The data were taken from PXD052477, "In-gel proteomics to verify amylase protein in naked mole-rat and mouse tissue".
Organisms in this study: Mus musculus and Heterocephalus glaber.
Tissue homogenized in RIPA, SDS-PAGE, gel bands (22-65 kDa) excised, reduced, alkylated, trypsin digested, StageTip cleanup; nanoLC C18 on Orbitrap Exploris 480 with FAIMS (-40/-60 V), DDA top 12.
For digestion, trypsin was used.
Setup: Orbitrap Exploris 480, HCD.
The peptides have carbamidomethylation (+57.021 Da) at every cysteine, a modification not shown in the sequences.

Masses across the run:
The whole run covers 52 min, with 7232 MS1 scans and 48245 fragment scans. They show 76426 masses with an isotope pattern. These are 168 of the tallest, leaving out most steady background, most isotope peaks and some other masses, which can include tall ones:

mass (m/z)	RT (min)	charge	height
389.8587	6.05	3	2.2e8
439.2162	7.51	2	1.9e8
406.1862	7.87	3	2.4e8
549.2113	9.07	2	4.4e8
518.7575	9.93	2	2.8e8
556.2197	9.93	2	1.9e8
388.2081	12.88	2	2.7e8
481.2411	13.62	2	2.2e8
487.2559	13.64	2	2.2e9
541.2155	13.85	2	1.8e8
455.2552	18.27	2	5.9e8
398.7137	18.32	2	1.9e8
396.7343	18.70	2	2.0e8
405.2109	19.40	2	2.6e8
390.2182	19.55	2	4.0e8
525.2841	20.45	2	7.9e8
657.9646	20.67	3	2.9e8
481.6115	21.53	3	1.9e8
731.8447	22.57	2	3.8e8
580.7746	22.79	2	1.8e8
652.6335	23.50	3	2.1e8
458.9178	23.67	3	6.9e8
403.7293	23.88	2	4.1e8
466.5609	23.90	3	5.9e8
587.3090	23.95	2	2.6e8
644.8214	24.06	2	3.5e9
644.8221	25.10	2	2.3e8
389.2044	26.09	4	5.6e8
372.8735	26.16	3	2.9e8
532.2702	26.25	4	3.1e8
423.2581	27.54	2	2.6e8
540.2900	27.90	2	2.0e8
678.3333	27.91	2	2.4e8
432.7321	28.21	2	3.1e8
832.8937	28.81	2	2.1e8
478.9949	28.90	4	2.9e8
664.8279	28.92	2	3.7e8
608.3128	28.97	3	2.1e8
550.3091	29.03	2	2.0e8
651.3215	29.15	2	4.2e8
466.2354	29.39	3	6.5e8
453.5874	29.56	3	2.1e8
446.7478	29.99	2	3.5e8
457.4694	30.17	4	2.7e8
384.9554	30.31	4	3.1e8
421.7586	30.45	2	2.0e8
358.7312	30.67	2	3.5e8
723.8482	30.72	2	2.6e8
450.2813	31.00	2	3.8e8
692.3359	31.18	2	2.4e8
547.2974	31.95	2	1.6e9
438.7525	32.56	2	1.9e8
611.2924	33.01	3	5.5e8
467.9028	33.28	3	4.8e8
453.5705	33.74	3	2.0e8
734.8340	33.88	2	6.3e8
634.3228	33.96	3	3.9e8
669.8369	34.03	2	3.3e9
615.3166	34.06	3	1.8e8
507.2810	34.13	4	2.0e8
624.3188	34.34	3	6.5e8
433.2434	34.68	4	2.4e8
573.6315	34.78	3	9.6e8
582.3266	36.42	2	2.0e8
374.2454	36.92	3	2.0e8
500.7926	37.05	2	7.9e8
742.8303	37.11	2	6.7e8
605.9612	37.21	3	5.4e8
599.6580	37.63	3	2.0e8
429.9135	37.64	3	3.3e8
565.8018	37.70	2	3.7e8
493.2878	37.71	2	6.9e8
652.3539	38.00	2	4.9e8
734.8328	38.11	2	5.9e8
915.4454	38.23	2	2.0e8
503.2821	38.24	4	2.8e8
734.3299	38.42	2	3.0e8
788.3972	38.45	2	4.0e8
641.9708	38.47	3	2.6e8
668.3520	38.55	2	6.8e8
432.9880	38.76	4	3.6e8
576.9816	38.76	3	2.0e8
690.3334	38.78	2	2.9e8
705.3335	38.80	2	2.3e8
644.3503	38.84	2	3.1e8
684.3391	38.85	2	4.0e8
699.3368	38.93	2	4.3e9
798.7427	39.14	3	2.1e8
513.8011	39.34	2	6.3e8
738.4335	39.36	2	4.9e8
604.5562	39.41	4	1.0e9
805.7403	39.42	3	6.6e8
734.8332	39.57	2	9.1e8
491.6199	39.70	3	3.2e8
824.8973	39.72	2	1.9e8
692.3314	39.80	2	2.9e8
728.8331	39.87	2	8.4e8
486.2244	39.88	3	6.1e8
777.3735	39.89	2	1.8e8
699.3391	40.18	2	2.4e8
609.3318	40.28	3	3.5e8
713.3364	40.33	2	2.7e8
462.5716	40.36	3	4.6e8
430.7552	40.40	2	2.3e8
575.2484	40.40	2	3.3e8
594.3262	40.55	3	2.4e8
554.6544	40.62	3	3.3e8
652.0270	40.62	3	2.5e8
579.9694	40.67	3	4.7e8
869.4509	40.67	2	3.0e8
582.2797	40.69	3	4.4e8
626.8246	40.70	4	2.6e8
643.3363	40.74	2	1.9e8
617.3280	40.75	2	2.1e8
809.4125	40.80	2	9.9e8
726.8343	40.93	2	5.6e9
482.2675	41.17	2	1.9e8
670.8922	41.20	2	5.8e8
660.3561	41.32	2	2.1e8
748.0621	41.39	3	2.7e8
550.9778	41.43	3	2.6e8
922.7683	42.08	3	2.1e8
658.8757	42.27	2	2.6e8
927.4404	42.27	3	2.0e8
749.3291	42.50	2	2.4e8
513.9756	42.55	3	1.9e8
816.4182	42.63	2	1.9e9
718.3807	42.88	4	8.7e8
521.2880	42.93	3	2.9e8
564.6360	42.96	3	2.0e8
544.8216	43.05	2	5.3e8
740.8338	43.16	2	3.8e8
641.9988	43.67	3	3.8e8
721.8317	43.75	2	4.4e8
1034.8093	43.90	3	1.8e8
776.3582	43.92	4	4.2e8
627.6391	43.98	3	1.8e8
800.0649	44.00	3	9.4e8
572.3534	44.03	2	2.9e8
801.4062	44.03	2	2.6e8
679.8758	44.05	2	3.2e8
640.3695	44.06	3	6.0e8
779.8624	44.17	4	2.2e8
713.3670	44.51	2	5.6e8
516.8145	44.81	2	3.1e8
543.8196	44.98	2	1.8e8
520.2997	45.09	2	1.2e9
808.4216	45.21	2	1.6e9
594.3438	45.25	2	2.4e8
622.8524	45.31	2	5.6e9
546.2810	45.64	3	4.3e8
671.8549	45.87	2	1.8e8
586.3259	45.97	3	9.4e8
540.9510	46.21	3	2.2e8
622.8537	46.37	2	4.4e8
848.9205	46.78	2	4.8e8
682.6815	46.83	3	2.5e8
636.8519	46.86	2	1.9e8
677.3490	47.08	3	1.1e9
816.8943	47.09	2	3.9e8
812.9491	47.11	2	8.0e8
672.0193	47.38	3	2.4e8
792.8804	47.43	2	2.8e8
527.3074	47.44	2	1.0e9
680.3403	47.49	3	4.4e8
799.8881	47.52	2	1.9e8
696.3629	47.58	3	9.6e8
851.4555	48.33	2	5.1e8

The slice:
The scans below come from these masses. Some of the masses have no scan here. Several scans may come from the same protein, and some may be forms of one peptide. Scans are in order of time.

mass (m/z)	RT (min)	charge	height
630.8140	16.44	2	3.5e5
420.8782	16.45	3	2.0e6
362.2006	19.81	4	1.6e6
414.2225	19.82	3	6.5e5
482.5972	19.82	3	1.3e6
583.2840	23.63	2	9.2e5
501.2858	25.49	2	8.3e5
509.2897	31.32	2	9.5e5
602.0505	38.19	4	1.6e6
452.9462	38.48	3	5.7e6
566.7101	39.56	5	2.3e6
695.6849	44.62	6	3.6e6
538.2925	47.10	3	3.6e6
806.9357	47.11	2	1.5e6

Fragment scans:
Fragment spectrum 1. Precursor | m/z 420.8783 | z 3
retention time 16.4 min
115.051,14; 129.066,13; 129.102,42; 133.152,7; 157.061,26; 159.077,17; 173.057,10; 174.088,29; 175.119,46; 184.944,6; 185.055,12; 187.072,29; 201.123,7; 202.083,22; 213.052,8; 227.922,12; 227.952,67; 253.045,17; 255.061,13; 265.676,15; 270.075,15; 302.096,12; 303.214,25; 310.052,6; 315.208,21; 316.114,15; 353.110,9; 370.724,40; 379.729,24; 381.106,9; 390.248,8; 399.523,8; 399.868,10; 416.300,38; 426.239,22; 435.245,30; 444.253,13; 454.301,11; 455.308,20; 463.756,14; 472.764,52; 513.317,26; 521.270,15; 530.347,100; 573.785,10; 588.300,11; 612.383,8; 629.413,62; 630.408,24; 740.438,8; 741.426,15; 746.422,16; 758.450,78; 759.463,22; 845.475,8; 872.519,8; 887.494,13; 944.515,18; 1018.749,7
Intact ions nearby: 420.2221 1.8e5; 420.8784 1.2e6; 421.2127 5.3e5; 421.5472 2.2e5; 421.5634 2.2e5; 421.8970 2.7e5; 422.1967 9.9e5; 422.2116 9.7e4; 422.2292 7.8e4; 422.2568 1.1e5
Likeliest peptide: NSDGEEVNLKR
Probability correct: 99%
What each peak is:
y1 175.119
y2 303.214
y3 416.300
y4 530.347
y4²⁺ 265.676
y5 629.413
y5²⁺ 315.208
y6 758.450
y6²⁺ 379.729
y7 887.494
y7²⁺ 444.253
y8 944.515
y8²⁺ 472.764
y10²⁺ 573.785
b2 202.083
y4-NH3 513.317
y5-NH3 612.383
y6-H2O 740.438
y6-NH3 741.426
y6-H2O²⁺ 370.724
y7-H2O²⁺ 435.245
y8-H2O²⁺ 463.756
y9-H2O²⁺ 521.270
b2-NH3 185.055
a2 174.088
internal GE-CO 159.077
internal DG 173.057
internal GE 187.072
internal GEE 316.114

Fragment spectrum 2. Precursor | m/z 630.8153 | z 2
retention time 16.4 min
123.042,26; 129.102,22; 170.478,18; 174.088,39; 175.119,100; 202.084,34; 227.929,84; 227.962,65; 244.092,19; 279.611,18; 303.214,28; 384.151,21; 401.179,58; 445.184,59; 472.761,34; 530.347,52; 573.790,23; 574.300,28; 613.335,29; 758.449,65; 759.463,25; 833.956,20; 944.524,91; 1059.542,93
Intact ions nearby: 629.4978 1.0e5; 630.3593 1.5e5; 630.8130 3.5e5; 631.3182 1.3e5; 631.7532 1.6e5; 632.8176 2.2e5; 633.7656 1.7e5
Same neutral mass as scan 1, at another charge and at about the same time. Recurring here: that scan's b2, y1, y2, y4, y6, y8, y8²⁺ and y10²⁺.
Likeliest peptide: NSDGEEVNLKR
Probability correct: 99%
What each peak is:
y1 175.119
y2 303.214
y4 530.347
y6 758.449
y8 944.524
y8²⁺ 472.761
y9 1059.542
y10²⁺ 573.790
b2 202.084
a2 174.088

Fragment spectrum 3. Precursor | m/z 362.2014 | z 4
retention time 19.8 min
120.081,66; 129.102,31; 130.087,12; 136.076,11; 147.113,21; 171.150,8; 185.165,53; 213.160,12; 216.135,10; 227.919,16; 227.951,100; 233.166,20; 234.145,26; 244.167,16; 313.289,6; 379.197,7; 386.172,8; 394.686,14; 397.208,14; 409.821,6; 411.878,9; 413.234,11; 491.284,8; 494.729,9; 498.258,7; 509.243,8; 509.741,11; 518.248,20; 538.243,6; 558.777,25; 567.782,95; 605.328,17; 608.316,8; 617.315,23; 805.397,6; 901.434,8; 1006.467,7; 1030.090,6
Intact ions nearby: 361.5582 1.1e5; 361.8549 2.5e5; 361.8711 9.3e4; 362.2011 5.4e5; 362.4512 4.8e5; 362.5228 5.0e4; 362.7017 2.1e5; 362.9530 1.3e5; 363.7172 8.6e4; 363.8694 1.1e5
Likeliest peptide: VLVVERDHTYSK
Probability correct: 99%
What each peak is:
y1 147.113
y2 234.145
y3 397.208
y4 498.258
y8²⁺ 518.248
y9²⁺ 567.782
y10²⁺ 617.315
y10³⁺ 411.878
b2 213.160
y1-H2O 129.102
y1-NH3 130.087
y2-H2O 216.135
y3-H2O 379.197
y8-H2O²⁺ 509.243
y9-H2O²⁺ 558.777
y10-H2O²⁺ 608.316
a2 185.165
immonium Y 136.076

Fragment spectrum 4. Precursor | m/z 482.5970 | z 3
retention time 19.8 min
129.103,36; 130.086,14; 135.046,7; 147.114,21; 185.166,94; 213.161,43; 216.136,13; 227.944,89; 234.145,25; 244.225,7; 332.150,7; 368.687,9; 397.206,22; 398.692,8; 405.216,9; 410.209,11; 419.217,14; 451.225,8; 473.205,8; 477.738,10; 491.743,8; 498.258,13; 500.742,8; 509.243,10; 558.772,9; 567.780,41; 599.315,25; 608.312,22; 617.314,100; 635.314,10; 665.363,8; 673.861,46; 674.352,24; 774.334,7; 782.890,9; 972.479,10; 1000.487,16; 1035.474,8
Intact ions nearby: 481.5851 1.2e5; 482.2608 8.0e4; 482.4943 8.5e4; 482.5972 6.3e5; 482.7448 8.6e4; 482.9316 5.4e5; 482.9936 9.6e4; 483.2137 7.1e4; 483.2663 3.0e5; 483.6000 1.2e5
The same neutral mass as scan 3, at another charge and at about the same time. Recurring here: that scan's b2, y1, y2, y3, y4, y9²⁺ and y10²⁺.
Likeliest peptide: VLVVERDHTYSK
Probability correct: 99%
What each peak is:
y1 147.114
y2 234.145
y3 397.206
y4 498.258
y5 635.314
y8 1035.474
y9²⁺ 567.780
y10²⁺ 617.314
y11²⁺ 673.861
b2 213.161
y1-H2O 129.103
y1-NH3 130.086
y2-H2O 216.136
y8-H2O²⁺ 509.243
y9-H2O²⁺ 558.772
y10-H2O²⁺ 608.312
a2 185.166

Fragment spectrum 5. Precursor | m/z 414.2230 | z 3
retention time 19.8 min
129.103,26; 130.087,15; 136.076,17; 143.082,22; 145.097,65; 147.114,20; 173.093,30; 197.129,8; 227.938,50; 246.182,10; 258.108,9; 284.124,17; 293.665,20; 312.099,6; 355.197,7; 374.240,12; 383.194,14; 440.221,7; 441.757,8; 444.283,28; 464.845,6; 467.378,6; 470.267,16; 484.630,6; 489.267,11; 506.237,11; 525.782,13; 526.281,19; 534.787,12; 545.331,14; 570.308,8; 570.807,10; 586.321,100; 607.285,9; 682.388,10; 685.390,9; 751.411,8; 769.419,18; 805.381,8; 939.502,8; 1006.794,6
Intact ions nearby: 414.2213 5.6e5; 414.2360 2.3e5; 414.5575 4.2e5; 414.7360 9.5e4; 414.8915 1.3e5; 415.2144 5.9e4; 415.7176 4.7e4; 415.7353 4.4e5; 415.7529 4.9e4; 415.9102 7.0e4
Likeliest peptide: TAEGLSHTPTVK
Probability correct: 99%
What each peak is:
y1 147.114
y2 246.182
y4 444.283
y5 545.331
y6 682.388
y7 769.419
y8²⁺ 441.757
y9²⁺ 470.267
y10²⁺ 534.787
y11²⁺ 570.308
b2 173.093
y1-H2O 129.103
y1-NH3 130.087
y7-H2O 751.411
y10-H2O²⁺ 525.782
y10-NH3²⁺ 526.281
b3-H2O 284.124
a2 145.097
internal AEG 258.108
y11²⁺ 13C 570.807
Likely interfering peptide: AAVPDAVGK, 2+, precursor 414.24. Ions: b2 143.082, y4 374.240, y5 489.267, y6 586.321, y7 685.390

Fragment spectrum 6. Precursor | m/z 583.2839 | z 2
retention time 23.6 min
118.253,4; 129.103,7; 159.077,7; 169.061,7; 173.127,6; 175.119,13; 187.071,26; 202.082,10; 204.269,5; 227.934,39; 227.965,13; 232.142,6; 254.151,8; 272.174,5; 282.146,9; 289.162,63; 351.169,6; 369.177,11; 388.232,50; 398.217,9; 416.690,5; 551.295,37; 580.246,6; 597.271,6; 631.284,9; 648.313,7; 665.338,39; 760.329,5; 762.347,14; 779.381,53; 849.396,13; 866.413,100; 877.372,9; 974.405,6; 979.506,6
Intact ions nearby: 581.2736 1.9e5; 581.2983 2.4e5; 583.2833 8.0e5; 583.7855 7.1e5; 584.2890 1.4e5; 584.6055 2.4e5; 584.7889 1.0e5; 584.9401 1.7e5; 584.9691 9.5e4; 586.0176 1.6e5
Likeliest peptide: EGLSNNYVGGR
Probability correct: 99%
What each peak is:
y1 175.119
y2 232.142
y3 289.162
y4 388.232
y5 551.295
y6 665.338
y7 779.381
y8 866.413
y9 979.506
b2 187.071
y6-NH3 648.313
y7-NH3 762.347
b2-H2O 169.061
b3-H2O 282.146
b4-H2O 369.177
b7-H2O 760.329
a2 159.077
internal SN 202.082

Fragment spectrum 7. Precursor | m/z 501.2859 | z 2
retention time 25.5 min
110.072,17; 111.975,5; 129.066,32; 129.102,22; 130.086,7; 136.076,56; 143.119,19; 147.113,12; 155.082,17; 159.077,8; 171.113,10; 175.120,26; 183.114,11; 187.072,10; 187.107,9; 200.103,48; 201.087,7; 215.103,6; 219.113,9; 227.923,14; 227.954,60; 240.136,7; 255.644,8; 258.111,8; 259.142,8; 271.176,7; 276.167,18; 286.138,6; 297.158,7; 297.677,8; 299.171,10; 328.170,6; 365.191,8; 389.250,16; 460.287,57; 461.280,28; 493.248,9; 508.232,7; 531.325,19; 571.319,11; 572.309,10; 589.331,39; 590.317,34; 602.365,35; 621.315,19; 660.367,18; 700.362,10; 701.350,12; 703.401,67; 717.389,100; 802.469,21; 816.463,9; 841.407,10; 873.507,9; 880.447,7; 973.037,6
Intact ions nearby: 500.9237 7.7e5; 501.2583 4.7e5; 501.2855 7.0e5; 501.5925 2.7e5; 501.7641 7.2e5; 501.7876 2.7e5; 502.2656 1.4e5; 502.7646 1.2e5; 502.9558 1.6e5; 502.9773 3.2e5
Likeliest peptide: GAAVLETNVK
Probability correct: 99%
What each peak is:
y1 147.113
y4 461.280
y5 590.317
y6 703.401
y7 802.469
y8 873.507
b2 129.066
b3 200.103
b4 299.171
y1-H2O 129.102
y1-NH3 130.086
y5-H2O 572.309
a4 271.176
Likely interfering peptide: IGGHGAQYGAEALTR, 3+, precursor 500.92. Ions: b2 171.113, y1 175.120, y2 276.167, y3 389.250, y4 460.287, y5 589.331, b7 621.315, y6 660.367, y7 717.389

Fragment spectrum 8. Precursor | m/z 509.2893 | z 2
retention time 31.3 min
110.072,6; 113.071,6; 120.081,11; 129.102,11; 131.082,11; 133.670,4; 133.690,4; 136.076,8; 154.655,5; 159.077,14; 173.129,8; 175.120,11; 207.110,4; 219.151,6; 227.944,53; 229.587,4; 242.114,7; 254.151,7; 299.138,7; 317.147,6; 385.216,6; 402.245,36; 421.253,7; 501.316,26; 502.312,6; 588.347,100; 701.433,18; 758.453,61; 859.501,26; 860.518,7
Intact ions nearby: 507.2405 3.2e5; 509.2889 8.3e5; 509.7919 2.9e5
Likeliest peptide: ASTGLSVGGIR
Probability correct: 99%
What each peak is:
y1 175.120
y4 402.245
y5 501.316
y6 588.347
y7 701.433
y8 758.453
y9 859.501
b2 159.077
b4 317.147
y9-H2O²⁺ 421.253
b3-H2O 242.114
b4-H2O 299.138
a2 131.082

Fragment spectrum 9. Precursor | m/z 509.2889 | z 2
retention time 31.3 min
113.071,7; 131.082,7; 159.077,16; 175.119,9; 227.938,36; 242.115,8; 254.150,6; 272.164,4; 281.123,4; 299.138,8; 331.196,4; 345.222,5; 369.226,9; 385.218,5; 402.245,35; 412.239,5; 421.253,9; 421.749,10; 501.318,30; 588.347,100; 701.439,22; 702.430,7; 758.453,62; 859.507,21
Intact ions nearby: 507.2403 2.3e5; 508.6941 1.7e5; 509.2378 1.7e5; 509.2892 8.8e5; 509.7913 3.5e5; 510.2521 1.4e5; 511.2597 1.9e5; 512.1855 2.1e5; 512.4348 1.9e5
The same precursor as scan 8 and at about the same time. Shared peaks include scan 8's b2, y1, y4, y5, y6, y7, y8 and y9.
Likeliest peptide: ASTGLSVGGIR
Probability correct: 99%
What each peak is:
y1 175.119
y3 345.222
y4 402.245
y5 501.318
y6 588.347
y7 701.439
y8 758.453
y9 859.507
b2 159.077
y4-NH3 385.218
y9-H2O²⁺ 421.253
b3-H2O 242.115
b4-H2O 299.138
a2 131.082

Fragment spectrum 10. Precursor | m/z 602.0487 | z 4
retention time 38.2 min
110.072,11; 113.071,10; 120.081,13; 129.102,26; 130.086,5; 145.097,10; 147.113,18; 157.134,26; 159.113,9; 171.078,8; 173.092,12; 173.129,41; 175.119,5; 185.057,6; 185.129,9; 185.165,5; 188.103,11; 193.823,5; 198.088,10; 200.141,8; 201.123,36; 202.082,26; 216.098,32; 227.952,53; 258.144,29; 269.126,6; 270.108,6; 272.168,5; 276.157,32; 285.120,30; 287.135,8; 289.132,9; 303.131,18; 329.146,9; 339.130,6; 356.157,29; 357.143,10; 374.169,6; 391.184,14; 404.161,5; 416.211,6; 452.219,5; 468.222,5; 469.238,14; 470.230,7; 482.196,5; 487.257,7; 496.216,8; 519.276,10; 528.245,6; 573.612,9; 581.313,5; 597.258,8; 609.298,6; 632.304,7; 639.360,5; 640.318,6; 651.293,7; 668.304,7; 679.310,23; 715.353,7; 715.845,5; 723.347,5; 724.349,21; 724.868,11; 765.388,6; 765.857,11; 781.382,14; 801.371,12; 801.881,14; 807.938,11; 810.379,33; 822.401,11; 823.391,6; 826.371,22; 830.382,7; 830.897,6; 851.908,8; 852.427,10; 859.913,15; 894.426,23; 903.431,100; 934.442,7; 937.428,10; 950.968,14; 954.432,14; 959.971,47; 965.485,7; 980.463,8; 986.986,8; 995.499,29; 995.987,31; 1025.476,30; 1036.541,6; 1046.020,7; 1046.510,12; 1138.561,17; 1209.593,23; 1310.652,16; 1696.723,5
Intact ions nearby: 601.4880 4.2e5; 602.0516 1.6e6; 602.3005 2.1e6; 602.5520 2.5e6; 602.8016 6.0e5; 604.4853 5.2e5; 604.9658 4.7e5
Likeliest peptide: ISNTAISVGDHTALAQFCKDEK
Probability correct: 99%
What each peak is:
y1 147.113
y2 276.157
y3 391.184
y4 519.276
y5 679.310
y6 826.371
y7 954.432
y8 1025.476
y9 1138.561
y10 1209.593
y11 1310.652
y12²⁺ 724.349
y14²⁺ 810.379
y15²⁺ 859.913
y15³⁺ 573.612
y16²⁺ 903.431
y17²⁺ 959.971
y17³⁺ 640.318
y18²⁺ 995.499
y19²⁺ 1046.020
b2 201.123
b4 416.211
b5 487.257
y1-H2O 129.102
y1-NH3 130.086
y2-H2O 258.144
y12-H2O²⁺ 715.353
y12-NH3²⁺ 715.845
y14-H2O²⁺ 801.371
y16-H2O²⁺ 894.426
y17-H2O²⁺ 950.968
y18-NH3²⁺ 986.986
b5-H2O 469.238
b5-NH3 470.230
a2 173.129
internal TA-CO 145.097
internal AI-CO 157.134
internal TA 173.092
internal AI 185.129
internal NT-CO 188.103
internal NT-H2O 198.088
internal SN 202.082
internal NT 216.098
internal NTA-H2O 269.126
internal SNT-H2O 285.120
internal NTA 287.135
internal CK 289.132
internal SNT 303.131
internal SNTA 374.169
internal CKD 404.161
immonium H 110.072
immonium F 120.081

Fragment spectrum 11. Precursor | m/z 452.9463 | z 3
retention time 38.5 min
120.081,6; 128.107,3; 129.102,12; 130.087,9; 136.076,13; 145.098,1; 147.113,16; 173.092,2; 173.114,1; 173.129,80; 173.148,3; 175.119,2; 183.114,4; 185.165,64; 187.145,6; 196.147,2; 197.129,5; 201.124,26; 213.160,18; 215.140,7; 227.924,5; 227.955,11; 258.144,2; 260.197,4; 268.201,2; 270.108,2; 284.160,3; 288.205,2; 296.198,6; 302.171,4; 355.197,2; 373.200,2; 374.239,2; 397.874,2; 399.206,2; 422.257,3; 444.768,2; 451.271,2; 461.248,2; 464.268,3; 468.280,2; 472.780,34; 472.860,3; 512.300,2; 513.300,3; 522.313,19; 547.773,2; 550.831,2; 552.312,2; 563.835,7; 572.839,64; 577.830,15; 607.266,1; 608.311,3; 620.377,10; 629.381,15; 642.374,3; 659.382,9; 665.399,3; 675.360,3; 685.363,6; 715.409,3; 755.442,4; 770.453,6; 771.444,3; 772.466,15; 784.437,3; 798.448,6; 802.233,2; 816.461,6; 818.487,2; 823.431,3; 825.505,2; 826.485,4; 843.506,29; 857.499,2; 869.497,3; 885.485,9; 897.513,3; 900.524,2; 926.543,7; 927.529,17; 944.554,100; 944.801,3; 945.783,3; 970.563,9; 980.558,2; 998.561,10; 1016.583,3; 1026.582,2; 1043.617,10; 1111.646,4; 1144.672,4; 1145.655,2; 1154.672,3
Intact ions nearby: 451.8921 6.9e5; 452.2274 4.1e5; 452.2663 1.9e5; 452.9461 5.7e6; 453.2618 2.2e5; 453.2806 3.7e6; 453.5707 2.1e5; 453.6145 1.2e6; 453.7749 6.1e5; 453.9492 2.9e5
Likeliest peptide: VLTVTAIRENLK
Probability correct: 99%
What each peak is:
y1 147.113
y2 260.197
y3 374.239
y5 659.382
y6 772.466
y7 843.506
y7²⁺ 422.257
y8 944.554
y8²⁺ 472.780
y9 1043.617
y9²⁺ 522.313
y10 1144.672
y10²⁺ 572.839
y11²⁺ 629.381
b2 213.160
y1-H2O 129.102
y1-NH3 130.087
y6-NH3 755.442
y7-NH3 826.485
y8-H2O 926.543
y8-NH3 927.529
y8-NH3²⁺ 464.268
y10-H2O²⁺ 563.835
y11-H2O²⁺ 620.377
b3-H2O 296.198
a2 185.165
internal TA-CO 145.098
internal TA 173.092
internal TV-CO 173.129
internal TV-H2O 183.114
internal LT-CO 187.145
internal LT-H2O 197.129
internal TV 201.124
internal LT 215.140
internal TVT-H2O 284.160
internal TVT 302.171

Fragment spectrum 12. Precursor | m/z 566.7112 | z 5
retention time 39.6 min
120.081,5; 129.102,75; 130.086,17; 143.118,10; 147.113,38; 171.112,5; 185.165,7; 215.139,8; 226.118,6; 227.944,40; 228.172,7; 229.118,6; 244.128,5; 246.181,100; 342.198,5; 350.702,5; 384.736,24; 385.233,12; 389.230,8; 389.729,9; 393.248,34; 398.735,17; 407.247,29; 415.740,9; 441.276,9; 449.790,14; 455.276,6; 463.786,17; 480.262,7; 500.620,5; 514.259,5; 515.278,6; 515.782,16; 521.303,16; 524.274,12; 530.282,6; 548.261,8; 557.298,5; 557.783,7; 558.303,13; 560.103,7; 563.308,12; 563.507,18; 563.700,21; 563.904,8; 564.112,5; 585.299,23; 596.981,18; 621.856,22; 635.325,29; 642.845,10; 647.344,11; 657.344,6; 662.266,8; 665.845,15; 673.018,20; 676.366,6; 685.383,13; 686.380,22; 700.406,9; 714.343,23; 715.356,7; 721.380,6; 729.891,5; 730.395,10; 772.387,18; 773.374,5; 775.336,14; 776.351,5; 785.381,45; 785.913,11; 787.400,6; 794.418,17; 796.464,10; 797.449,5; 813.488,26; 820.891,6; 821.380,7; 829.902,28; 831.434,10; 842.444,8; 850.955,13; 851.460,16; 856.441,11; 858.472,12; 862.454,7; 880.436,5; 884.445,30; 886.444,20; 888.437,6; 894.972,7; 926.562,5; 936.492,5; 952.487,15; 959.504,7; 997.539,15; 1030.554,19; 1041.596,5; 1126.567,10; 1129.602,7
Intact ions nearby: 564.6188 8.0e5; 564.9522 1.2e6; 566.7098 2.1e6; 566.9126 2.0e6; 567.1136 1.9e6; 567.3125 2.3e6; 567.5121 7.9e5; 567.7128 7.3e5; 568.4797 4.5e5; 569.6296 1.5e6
Likeliest peptide: not identified

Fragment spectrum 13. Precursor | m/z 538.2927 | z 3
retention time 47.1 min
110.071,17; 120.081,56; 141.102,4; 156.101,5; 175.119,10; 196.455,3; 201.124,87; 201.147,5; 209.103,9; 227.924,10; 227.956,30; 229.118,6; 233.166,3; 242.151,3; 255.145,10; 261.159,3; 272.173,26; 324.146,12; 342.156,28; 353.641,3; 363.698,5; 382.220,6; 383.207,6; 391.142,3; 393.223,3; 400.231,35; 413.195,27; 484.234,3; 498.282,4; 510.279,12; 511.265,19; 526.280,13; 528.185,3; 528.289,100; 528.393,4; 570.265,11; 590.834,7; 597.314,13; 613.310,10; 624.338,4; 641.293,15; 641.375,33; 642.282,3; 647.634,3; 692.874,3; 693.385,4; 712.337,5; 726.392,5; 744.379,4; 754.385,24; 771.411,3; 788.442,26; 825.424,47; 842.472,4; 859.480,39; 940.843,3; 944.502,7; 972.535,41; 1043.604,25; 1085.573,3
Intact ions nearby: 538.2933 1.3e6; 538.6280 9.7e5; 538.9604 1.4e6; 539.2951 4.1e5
Likeliest peptide: DIGFHAIAFLQQPR
Probability correct: 99%
What each peak is:
y1 175.119
y2 272.173
y3 400.231
y4 528.289
y5 641.375
y6 788.442
y7 859.480
y9 1043.604
y10²⁺ 590.834
y12²⁺ 692.874
b2 229.118
b5 570.265
b7 754.385
b8 825.424
b10 1085.573
y2-NH3 255.145
y3-H2O 382.220
y3-NH3 383.207
y4-H2O 510.279
y4-NH3 511.265
y5-NH3 624.338
y6-NH3 771.411
a2 201.124
a7 726.392
internal HA 209.103
internal FL-CO 233.166
internal LQ 242.151
internal FL 261.159
internal GFH 342.156
internal HAIA 393.223
internal GFHA 413.195
immonium H 110.071
immonium F 120.081

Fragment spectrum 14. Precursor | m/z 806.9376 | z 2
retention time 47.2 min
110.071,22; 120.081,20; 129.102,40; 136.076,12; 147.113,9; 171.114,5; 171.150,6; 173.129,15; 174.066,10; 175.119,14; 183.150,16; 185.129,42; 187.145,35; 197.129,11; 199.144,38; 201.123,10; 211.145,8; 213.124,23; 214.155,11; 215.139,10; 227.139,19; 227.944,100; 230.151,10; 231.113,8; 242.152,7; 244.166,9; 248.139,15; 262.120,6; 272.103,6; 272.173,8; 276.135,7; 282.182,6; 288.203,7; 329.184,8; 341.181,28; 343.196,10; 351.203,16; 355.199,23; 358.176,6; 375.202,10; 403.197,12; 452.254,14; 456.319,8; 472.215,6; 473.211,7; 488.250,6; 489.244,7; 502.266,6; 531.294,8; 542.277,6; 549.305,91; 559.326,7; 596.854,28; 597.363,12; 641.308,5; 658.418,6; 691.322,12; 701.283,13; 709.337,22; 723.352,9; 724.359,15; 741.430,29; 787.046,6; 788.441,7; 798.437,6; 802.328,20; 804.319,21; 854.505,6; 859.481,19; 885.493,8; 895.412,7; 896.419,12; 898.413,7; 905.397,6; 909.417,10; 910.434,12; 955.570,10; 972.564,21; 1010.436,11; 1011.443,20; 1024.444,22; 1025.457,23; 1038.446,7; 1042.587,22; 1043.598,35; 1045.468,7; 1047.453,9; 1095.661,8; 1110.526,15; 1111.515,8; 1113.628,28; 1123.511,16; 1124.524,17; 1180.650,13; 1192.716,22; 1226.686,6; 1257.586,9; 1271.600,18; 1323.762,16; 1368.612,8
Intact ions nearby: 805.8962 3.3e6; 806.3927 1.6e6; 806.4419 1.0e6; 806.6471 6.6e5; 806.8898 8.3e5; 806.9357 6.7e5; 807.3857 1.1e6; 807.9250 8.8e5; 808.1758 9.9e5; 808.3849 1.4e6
The same neutral mass as scan 13, in a different charge state and at about the same time. Recurring here: scan 13's y1, y2, y6, y7 and y9.
Likeliest peptide: DIGFHAIAFLQQPR
Probability correct: 90%
What each peak is:
y1 175.119
y2 272.173
y6 788.441
y7 859.481
y8 972.564
y9 1043.598
y10 1180.650
b6 641.308
a2 201.123
immonium H 110.071
immonium F 120.081

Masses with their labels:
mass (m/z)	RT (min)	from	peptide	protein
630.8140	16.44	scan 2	NSDGEEVNLKR	Foxred1
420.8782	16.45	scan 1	NSDGEEVNLKR	Foxred1
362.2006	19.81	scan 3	VLVVERDHTYSK	Foxred1
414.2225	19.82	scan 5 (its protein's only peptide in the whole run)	TAEGLSHTPTVK	Peli1 (rests on one peptide)
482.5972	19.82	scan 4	VLVVERDHTYSK	Foxred1
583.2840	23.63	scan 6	EGLSNNYVGGR	Foxred1
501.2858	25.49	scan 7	GAAVLETNVK	Foxred1
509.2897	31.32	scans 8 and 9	ASTGLSVGGIR	Foxred1
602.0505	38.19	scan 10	ISNTAISVGDHTALAQFCKDEK	GART
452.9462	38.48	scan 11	VLTVTAIRENLK	GART
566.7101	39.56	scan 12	unknown	-
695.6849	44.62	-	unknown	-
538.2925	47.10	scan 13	DIGFHAIAFLQQPR	GART
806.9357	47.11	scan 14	DIGFHAIAFLQQPR	GART

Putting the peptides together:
- Scans 1, 2, 3, 4, 6, 7, 8 and 9: 5 peptides of FAD-dependent oxidoreductase domain-containing protein 1 (Foxred1, G5AXW7, Heterocephalus glaber). These scans cover residues 94-116, 167-176, 255-265 and 353-363 of its 486 residues.
- Scans 10, 11, 13 and 14: 3 peptides of Trifunctional purine biosynthetic protein adenosine-3 (GART, G5BE86, Heterocephalus glaber). These scans cover residues 45-66, 386-397 and 420-433 of its 1010 residues.